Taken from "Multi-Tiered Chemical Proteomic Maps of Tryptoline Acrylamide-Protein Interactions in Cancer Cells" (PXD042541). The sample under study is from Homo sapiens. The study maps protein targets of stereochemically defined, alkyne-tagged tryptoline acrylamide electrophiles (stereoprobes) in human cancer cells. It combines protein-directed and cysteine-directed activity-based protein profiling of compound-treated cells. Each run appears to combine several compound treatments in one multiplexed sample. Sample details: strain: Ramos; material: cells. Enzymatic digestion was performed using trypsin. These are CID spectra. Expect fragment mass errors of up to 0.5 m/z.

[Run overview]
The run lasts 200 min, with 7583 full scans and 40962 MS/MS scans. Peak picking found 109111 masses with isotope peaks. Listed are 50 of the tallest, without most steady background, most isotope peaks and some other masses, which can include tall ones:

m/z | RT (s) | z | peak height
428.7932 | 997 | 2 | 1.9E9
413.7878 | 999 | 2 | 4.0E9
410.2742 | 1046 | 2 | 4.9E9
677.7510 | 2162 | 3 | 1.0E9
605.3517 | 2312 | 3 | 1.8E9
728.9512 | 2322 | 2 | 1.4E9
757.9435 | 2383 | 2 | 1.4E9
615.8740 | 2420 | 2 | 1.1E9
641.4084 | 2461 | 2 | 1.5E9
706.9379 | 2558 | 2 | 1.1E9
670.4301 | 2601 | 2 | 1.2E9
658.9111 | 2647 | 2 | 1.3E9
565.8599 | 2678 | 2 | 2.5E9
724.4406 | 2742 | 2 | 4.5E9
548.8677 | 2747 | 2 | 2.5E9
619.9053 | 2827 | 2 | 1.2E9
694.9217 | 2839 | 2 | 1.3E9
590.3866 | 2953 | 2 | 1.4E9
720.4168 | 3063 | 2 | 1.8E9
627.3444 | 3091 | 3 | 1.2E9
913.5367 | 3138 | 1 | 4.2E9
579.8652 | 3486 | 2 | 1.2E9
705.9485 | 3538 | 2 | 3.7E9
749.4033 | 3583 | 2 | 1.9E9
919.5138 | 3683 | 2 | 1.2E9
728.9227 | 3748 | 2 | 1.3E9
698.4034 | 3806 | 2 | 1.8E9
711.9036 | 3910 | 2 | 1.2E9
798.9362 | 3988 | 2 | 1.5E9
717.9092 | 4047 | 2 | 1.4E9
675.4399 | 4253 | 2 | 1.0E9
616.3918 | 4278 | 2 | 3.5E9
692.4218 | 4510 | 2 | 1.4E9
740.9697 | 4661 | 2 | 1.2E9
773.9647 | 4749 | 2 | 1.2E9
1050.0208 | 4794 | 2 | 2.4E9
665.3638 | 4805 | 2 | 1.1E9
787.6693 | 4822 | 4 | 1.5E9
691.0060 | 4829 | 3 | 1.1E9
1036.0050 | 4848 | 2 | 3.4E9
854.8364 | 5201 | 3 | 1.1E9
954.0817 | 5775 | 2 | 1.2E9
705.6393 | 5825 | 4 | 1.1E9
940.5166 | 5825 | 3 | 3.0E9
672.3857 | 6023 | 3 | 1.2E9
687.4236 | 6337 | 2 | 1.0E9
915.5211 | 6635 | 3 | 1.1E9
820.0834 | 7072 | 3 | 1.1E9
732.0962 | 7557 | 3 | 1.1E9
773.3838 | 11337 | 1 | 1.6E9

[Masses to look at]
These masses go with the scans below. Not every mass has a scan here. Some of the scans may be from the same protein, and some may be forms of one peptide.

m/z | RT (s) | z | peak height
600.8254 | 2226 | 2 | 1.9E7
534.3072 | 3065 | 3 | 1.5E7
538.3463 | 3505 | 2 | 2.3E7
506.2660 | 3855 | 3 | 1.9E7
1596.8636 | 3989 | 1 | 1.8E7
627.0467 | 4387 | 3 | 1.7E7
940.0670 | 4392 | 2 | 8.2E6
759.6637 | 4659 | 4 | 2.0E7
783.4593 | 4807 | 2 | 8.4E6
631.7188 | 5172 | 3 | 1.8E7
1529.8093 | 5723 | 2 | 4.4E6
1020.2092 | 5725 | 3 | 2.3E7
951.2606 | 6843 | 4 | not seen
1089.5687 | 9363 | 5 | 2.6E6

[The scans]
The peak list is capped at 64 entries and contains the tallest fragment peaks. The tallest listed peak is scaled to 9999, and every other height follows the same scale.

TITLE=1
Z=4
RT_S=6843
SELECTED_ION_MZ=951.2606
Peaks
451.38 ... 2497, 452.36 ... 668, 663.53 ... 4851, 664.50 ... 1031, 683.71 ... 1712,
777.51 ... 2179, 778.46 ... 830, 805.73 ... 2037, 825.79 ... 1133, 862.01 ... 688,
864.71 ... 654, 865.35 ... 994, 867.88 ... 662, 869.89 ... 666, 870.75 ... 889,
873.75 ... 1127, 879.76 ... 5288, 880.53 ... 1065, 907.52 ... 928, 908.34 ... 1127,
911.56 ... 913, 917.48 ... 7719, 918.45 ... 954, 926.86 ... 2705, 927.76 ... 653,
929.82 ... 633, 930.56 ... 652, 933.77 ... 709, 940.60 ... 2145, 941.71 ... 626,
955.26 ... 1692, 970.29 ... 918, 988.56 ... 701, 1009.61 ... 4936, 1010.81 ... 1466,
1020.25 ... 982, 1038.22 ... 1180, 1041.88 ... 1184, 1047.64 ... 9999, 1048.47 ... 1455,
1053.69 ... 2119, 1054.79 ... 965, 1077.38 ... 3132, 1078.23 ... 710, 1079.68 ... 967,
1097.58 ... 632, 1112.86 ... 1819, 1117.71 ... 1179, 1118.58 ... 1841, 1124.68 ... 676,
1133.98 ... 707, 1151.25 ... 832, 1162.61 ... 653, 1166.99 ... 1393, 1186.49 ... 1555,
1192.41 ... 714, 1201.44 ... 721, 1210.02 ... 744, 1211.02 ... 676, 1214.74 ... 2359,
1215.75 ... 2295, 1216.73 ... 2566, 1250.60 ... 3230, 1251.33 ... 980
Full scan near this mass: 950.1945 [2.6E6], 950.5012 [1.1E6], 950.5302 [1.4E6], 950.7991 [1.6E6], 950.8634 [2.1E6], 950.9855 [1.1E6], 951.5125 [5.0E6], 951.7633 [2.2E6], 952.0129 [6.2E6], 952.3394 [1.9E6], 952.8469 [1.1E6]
Explained peaks:
  451.38 y1 +K[+304.2071]
  663.53 y3 +PD
  777.51 y4 +N
  940.60 y5 +Y
  1053.69 y6 +I
  933.77 b3 +[+304.2071]-VK[+304.2071]P
  683.71 b7++
  805.73 b9++ +ED
  862.01 b10++ +L
  926.86 b11++ +E
  970.29 b12++ +S
  1077.38 b14++ +VD
  1112.86 b15++ +A
  1186.49 b16++ +F
  1250.60 b17++ +Q
  879.76 b18+++ +H
  917.48 b19+++ +L
  955.26 b20+++ +I
  1009.61 b21+++ +Y
  1047.64 b22+++ +N
  452.36 y1 iso1
  664.50 y3 iso1
  778.46 y4 iso1
  941.71 y5 iso1
  1054.79 y6 iso1
Ranking: {"[+304.2071]-VK[+304.2071]PESTDEDLESVDAFQHLIYNPDK[+304.2071]": "99%"}

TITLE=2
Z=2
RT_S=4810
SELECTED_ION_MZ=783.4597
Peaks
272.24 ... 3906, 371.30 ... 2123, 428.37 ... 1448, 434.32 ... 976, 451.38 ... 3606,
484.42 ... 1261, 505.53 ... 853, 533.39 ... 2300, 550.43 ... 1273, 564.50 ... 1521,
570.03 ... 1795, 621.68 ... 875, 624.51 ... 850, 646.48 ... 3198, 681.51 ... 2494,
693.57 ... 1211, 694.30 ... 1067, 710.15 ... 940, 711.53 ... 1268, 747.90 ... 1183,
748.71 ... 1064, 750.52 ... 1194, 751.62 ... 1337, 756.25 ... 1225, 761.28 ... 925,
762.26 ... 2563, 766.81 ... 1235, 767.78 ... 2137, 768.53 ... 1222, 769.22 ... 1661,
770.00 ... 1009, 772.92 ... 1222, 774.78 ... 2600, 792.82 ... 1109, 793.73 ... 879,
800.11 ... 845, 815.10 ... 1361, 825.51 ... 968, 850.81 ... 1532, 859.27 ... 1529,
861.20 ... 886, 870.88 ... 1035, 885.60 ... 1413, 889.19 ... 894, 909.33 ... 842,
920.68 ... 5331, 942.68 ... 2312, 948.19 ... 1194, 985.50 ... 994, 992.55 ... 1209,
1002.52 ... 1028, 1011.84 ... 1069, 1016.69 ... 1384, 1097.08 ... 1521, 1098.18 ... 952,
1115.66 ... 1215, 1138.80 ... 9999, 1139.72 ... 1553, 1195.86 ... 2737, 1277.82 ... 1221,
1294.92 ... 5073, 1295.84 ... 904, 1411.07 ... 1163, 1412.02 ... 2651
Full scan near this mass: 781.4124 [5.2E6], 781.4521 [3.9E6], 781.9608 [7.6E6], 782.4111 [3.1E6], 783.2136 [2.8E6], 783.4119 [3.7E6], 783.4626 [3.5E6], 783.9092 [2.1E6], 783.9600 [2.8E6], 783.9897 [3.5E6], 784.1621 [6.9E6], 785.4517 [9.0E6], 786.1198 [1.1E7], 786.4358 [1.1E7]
Explained peaks:
  451.38 y1 +K[+304.2071]
  920.68 y5
  533.39 b2 +[+304.2071]-DL
  646.48 b3 +L
  1115.66 b7
  434.32 y1-NH3
  774.78 precursor-H2O++
Ranking: {"[+304.2071]-DLLQDEPK[+304.2071]": "60%"}

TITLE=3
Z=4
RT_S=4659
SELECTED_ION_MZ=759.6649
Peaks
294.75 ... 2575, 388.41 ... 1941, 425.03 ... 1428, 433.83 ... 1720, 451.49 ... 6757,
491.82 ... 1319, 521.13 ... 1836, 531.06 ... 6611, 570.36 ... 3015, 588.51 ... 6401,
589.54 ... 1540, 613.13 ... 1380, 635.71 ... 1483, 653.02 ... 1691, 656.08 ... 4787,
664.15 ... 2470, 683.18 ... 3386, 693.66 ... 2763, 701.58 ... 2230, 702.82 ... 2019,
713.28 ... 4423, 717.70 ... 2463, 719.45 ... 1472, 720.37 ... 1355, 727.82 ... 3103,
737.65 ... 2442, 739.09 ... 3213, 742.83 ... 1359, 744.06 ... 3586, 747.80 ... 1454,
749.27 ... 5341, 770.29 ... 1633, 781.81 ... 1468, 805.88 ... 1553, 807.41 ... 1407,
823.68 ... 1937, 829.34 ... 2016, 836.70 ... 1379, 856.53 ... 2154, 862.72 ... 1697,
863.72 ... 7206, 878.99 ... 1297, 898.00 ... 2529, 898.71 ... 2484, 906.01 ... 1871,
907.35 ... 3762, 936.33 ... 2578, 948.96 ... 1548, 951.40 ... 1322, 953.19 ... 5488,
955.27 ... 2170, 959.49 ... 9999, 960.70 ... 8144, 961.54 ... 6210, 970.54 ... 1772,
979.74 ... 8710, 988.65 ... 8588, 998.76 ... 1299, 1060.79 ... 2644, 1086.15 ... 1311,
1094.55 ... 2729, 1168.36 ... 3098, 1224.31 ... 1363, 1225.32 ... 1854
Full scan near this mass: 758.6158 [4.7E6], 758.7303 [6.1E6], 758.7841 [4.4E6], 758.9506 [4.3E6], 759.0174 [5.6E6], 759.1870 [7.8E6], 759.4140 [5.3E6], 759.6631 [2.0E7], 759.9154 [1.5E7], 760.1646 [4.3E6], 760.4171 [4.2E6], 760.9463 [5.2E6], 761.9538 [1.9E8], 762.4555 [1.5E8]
Explained peaks:
  451.49 y1 +K[+304.2071]
  588.51 y2 +H
  701.58 y3 +L
  1060.79 y6 +PDF
  531.06 y6++
  656.08 y8++ +SY
  713.28 y9++ +D
  770.29 y10++ +L
  948.96 y14++
  998.76 y15++ +V
  737.65 b1 +[+304.2071]-K[+304.2071]
  433.83 b2++ +E
  521.13 b4++ +SS
  863.72 b11++
  907.35 b12++ +S
  988.65 b13++ +Y
  1094.55 b15++ +PD
  1168.36 b16++ +F
  862.72 b18+++ +LH
  979.74 b13-H2O++
  425.03 y4++ or b2-H2O++
  570.36 b5++ or y2-H2O
  589.54 y2 iso1
Ranking: {"[+304.2071]-K[+304.2071]ESSVGGEDLDSYPDFLHK[+304.2071]": "99%"}

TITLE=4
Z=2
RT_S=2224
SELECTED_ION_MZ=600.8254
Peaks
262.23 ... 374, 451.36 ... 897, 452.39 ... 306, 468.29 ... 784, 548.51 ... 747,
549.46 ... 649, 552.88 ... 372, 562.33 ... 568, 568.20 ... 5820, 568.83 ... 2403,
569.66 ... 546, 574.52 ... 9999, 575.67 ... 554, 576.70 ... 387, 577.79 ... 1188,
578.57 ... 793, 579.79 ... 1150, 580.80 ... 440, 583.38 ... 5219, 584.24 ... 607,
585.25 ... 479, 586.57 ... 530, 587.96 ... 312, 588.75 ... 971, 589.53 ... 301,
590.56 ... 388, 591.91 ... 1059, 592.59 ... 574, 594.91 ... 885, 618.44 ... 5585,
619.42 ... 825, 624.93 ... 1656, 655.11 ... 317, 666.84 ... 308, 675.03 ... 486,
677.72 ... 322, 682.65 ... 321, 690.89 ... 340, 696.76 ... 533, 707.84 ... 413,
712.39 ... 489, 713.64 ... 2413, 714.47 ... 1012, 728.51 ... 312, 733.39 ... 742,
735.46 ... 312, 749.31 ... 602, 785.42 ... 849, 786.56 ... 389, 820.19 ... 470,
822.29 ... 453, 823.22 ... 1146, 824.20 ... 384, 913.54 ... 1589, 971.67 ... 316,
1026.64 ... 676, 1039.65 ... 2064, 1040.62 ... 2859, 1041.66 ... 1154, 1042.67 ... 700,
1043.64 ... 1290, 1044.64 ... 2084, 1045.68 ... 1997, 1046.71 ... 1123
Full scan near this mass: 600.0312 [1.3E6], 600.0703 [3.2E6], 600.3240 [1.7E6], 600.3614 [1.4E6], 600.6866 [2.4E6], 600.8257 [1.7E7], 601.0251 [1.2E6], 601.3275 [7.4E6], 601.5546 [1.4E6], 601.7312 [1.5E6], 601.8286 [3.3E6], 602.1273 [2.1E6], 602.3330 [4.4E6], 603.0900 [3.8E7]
Explained peaks:
  618.44 y5
  733.39 y6 +D
  468.29 b1 +[+304.2071]-Y
  583.38 b2 +D
  714.47 b3 +M
  785.42 b4 +A
  913.54 b5 +Q
  1026.64 b6 +L
  591.91 precursor-H2O++
  584.24 b2 iso1
  619.42 y5 iso1
  786.56 b4 iso1
Ranking: {"[+304.2071]-YDMAQLR": "99%"}

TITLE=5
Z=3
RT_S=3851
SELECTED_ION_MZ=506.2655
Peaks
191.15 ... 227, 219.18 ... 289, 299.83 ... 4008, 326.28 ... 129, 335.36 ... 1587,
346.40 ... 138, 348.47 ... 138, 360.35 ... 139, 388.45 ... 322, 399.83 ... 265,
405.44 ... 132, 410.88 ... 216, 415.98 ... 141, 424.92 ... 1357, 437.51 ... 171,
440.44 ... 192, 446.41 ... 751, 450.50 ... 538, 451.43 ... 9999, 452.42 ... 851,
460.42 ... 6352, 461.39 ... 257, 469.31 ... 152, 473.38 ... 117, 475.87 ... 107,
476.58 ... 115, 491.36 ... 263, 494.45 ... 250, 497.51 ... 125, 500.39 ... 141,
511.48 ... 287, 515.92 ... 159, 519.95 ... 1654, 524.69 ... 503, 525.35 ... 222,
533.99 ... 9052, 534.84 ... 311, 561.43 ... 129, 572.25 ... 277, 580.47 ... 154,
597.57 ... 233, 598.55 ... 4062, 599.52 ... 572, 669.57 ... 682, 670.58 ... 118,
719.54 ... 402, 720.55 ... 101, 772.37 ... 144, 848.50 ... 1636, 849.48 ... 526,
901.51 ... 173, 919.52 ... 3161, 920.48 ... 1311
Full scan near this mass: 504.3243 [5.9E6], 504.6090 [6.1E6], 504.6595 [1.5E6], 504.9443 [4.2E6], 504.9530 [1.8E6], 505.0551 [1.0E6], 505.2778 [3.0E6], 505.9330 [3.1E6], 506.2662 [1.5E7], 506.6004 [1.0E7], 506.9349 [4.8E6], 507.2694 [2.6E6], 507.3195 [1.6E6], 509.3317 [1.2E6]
Explained peaks:
  451.43 y1 +K[+304.2071]
  598.55 y2 +F
  299.83 y2++
  669.57 y3 +A
  335.36 y3++
  399.83 y4++ +E
  572.25 b5
  719.54 b6 +F
  848.50 b7 +E
  424.92 b7++
  919.52 b8 +A
  460.42 b8++
  533.99 b9++ +F
  191.15 b2-H2O
  452.42 y1 iso1
  599.52 y2 iso1
  670.58 y3 iso1
  720.55 b6 iso1
  849.48 b7 iso1
  920.48 b8 iso1
Ranking: {"AHTDFFEAFK[+304.2071]": "99%"}

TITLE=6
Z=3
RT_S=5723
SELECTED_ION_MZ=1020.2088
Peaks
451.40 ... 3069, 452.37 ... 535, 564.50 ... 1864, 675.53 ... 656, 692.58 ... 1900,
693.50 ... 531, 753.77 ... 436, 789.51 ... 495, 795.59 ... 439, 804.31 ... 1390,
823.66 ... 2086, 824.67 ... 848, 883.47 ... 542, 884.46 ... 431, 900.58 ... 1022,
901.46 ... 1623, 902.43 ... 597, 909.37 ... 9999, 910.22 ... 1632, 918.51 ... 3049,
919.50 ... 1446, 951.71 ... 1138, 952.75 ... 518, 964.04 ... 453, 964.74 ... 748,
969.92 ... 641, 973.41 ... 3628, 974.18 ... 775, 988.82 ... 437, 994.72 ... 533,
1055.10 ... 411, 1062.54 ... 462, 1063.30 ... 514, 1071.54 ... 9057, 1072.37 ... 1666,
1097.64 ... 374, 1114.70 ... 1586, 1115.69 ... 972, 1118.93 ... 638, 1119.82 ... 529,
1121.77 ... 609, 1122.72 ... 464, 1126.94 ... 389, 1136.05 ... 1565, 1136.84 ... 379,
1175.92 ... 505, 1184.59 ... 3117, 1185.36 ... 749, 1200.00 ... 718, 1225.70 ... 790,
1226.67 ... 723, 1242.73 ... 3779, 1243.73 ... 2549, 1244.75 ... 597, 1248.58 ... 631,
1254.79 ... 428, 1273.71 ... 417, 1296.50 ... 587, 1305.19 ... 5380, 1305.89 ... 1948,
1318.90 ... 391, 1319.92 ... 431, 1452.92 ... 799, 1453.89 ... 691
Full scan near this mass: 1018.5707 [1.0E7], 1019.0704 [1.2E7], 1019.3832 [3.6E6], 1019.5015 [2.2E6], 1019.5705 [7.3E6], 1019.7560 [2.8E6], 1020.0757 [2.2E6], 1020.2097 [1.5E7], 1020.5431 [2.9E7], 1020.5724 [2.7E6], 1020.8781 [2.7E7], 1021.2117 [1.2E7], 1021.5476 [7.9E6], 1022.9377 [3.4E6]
Explained peaks:
  451.40 y1 +K[+304.2071]
  564.50 y2 +L
  692.58 y3 +Q
  823.66 y4 +M
  951.71 y5 +Q
  1121.77 y7 +VA
  804.31 y11++
  909.37 y13++ +PL
  973.41 y14++ +Q
  1071.54 y16++ +PV
  1136.05 y17++ +E
  1200.00 y18++ +Q
  789.51 b7
  918.51 b8 +E
  1114.70 b10 +PV
  1242.73 b11 +Q
  1452.92 b13 +PL
  675.53 y3-NH3
  901.46 b8-NH3
  1097.64 b10-NH3
  1225.70 b11-NH3
  452.37 y1 iso1
  693.50 y3 iso1
  824.67 y4 iso1
  902.43 b8-NH3 iso1
  919.50 b8 iso1
  952.75 y5 iso1
  1115.69 b10 iso1
  1122.72 y7 iso1
  1226.67 b11-NH3 iso1
  1243.73 b11 iso1
  1453.89 b13 iso1
Ranking: {"NPSTNFQEPVQPLTQQQVAQMQLK[+304.2071]": "99%"}

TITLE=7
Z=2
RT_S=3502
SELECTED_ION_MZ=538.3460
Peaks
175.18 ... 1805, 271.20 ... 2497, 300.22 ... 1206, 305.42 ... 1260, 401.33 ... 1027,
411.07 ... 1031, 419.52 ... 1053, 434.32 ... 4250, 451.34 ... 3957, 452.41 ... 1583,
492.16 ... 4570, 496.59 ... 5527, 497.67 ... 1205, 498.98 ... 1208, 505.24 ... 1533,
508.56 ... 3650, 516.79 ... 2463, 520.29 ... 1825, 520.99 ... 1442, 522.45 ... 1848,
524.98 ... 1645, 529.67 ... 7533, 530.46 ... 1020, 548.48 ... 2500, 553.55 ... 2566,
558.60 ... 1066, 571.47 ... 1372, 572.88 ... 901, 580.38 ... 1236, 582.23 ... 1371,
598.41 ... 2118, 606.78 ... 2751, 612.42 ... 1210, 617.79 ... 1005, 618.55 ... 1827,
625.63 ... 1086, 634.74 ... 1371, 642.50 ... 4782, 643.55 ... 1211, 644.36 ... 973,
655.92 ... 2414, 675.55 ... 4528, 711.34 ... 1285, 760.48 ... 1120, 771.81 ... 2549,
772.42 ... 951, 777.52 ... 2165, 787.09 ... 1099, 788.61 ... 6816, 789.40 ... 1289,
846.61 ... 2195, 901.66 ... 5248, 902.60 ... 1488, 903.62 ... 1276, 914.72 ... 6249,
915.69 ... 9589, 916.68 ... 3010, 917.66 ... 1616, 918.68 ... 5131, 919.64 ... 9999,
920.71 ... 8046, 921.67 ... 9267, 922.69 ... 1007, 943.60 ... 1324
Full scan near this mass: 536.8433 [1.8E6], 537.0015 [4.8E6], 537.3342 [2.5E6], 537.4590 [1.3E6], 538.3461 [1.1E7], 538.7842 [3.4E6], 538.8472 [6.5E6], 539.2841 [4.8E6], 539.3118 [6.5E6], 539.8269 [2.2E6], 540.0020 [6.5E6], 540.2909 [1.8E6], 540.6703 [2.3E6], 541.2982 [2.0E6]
Explained peaks:
  175.18 y1 +R
  401.33 y3 +LL
  571.47 y5 +LG
  642.50 y6 +A
  434.32 b1 +[+304.2071]-E
  505.24 b2 +A
  618.55 b3 +L
  675.55 b4 +G
  788.61 b5 +L
  901.66 b6 +L
  529.67 precursor-H2O++
  643.55 y6 iso1
  902.60 b6 iso1
Ranking: {"[+304.2071]-EALGLLR": "95%"}

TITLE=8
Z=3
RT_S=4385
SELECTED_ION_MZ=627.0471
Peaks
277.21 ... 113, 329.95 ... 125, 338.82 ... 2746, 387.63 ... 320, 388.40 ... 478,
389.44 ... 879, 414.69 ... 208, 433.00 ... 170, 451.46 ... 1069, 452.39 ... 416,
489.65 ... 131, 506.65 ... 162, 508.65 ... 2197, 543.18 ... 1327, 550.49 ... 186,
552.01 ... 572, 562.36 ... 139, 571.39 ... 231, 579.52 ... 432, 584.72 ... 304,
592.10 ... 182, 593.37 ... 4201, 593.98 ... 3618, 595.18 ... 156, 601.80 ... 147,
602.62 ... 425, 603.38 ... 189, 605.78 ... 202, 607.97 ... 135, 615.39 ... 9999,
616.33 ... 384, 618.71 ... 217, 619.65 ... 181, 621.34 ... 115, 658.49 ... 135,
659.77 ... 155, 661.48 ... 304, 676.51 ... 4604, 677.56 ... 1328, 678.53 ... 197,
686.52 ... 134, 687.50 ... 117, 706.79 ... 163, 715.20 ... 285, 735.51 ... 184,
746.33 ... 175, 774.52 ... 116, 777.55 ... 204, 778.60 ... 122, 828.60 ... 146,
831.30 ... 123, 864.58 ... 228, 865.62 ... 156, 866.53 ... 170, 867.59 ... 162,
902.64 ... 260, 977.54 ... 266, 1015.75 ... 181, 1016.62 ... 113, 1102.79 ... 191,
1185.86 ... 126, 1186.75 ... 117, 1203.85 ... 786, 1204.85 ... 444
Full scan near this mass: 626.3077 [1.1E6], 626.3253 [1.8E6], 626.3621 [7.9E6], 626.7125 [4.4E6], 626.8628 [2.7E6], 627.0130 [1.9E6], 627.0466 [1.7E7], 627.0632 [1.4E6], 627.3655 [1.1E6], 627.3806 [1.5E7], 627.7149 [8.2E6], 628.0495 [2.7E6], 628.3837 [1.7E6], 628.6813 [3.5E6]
Explained peaks:
  451.46 y1 +K[+304.2071]
  579.52 y2 +Q
  676.51 y3 +P
  338.82 y3++
  777.55 y4 +T
  389.44 y4++
  864.58 y5 +S
  661.48 b4
  902.64 b6 +LQ
  1015.75 b7 +L
  508.65 b7++
  1102.79 b8 +S
  552.01 b8++
  1203.85 b9 +T
  602.62 b9++
  715.20 b11++ +PQ
  543.18 b8-H2O++
  593.37 b9-H2O++
  452.39 y1 iso1
  677.56 y3 iso1
  778.60 y4 iso1
  865.62 y5 iso1
  1016.62 b7 iso1
  1204.85 b9 iso1
Ranking: {"[+304.2071]-VAADLQLSTPQK[+304.2071]": "99%"}

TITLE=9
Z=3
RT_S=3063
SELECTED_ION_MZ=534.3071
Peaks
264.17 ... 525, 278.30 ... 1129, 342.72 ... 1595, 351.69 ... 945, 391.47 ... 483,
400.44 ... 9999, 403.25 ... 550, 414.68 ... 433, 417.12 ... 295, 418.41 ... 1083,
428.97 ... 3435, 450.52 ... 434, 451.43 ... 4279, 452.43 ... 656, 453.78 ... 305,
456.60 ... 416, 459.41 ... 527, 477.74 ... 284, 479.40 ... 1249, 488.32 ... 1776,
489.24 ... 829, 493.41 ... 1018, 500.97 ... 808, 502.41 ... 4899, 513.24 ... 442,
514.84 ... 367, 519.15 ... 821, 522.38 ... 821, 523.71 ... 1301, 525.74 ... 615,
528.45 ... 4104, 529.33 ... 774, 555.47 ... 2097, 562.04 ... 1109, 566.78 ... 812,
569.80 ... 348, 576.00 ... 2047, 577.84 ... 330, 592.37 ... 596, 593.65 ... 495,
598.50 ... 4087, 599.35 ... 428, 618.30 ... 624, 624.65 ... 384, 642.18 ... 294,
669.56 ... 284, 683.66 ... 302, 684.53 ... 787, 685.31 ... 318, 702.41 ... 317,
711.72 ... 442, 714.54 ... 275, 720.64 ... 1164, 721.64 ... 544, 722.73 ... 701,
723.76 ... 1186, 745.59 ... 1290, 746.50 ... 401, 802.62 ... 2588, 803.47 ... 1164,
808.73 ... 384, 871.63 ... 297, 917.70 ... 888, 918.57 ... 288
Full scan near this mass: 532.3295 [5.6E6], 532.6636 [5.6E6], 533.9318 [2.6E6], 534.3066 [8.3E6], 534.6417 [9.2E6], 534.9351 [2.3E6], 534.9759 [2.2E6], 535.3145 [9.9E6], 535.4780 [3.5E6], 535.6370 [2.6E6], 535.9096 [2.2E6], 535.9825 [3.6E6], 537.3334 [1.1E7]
Explained peaks:
  451.43 y1 +K[+304.2071]
  598.50 y2 +F
  745.59 y3 +F
  802.62 y4 +G
  917.70 y5 +N[+0.9840]
  459.41 y5++
  523.71 y6++ +E
  592.37 y7++ +H
  418.41 b1 +[+304.2071]-I
  555.47 b2 +H
  278.30 b2++
  684.53 b3 +E
  342.72 b3++
  400.44 b4++ +N[+0.9840]
  428.97 b5++ +G
  502.41 b6++ +F
  576.00 b7++ +F
  493.41 b6-H2O++
  528.45 precursor-H2O+++
  452.43 y1 iso1
  599.35 y2 iso1
  746.50 y3 iso1
  803.47 y4 iso1
  918.57 y5 iso1
Ranking: {"[+304.2071]-IHEN[+0.9840]GFFK[+304.2071]": "99%"}

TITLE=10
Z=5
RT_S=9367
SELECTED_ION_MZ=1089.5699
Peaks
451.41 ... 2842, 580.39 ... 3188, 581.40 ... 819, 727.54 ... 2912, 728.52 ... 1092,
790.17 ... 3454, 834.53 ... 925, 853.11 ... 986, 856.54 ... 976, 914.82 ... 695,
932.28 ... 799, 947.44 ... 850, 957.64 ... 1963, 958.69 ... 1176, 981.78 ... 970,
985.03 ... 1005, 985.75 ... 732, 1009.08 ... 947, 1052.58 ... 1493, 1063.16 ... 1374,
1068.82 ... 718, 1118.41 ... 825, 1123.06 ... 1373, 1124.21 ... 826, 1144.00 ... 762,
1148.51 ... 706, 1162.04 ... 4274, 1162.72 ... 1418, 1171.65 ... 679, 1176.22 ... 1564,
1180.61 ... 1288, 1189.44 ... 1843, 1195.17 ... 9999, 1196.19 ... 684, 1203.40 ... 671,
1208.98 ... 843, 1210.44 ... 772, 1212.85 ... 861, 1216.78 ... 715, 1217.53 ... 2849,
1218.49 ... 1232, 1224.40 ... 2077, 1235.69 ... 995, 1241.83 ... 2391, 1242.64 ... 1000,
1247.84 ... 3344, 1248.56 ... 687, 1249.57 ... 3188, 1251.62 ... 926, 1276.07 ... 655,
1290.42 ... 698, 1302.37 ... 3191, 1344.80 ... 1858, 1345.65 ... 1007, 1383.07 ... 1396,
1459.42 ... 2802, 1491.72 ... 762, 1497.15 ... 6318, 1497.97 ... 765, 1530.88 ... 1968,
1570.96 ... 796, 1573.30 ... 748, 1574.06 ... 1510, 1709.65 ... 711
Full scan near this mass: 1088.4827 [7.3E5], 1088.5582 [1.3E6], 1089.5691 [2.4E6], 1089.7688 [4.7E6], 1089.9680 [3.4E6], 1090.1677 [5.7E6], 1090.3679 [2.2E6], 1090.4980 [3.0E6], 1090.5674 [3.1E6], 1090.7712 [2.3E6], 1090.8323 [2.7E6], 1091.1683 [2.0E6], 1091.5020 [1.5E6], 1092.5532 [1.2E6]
Explained peaks:
  451.41 y1 +K[+304.2071]
  580.39 y2 +E
  727.54 y3 +F
  856.54 y4 +E
  957.64 y5 +T
  853.11 y11++
  932.28 y13++ +SA
  981.78 y14++ +V
  790.17 b12++
  947.44 b20+++
  985.03 b21+++ +L
  1162.04 b26+++
  1344.80 b31+++
  1573.30 b37+++
  1052.58 y6-H2O or b23+++
  581.40 y2 iso1
  728.52 y3 iso1
  958.69 y5 iso1
Ranking: {"SGINPFDSQEAK[+304.2071]PYK[+304.2071]NDPEILAMTNLVSAYQNNDITEFEK[+304.2071]": "90%"}

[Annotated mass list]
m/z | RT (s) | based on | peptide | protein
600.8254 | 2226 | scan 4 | [+304.2071]-YDMAQLR | METTL2A (or a close relative)
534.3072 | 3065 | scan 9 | [+304.2071]-IHEN[+0.9840]GFFK[+304.2071] | METTL2A (or a close relative)
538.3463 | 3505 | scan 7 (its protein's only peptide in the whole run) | [+304.2071]-EALGLLR | ZNF444 (rests on one peptide)
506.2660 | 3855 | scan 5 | AHTDFFEAFK[+304.2071] | COPS2
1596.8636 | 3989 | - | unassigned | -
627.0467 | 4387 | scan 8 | [+304.2071]-VAADLQLSTPQK[+304.2071] | ZNF644
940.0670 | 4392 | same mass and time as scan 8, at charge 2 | [+304.2071]-VAADLQLSTPQK[+304.2071] | ZNF644
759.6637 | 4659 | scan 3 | [+304.2071]-K[+304.2071]ESSVGGEDLDSYPDFLHK[+304.2071] | ZNF644
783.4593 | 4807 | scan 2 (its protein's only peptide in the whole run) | [+304.2071]-DLLQDEPK[+304.2071] (uncertain) | VPS37D, if the peptide is right (rests on one peptide)
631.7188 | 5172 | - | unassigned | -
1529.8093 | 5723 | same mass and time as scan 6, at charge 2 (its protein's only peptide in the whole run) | NPSTNFQEPVQPLTQQQVAQMQLK[+304.2071] | SRM (rests on one peptide)
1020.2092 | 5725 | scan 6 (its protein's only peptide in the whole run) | NPSTNFQEPVQPLTQQQVAQMQLK[+304.2071] | SRM (rests on one peptide)
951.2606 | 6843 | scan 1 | [+304.2071]-VK[+304.2071]PESTDEDLESVDAFQHLIYNPDK[+304.2071] | ZNF644
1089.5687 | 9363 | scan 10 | SGINPFDSQEAK[+304.2071]PYK[+304.2071]NDPEILAMTNLVSAYQNNDITEFEK[+304.2071] | COPS2

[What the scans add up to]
- Scans 1, 3 and 8: 3 peptides of Zinc finger protein 644 (ZNF644, Q9H582). These scans cover residues 157-168, 345-369 and 817-835 of its 1327 residues.
- Scans 4 and 9: 2 peptides of tRNA N(3)-cytidine methyltransferase METTL2A (METTL2A, Q96IZ6). These scans cover residues 84-91 and 296-302 of its 378 residues. Each could also come from a close relative.
- Scans 5 and 10: 2 peptides of COP9 signalosome complex subunit 2 (COPS2, P61201). These scans cover residues 254-263 and 289-328 of its 443 residues.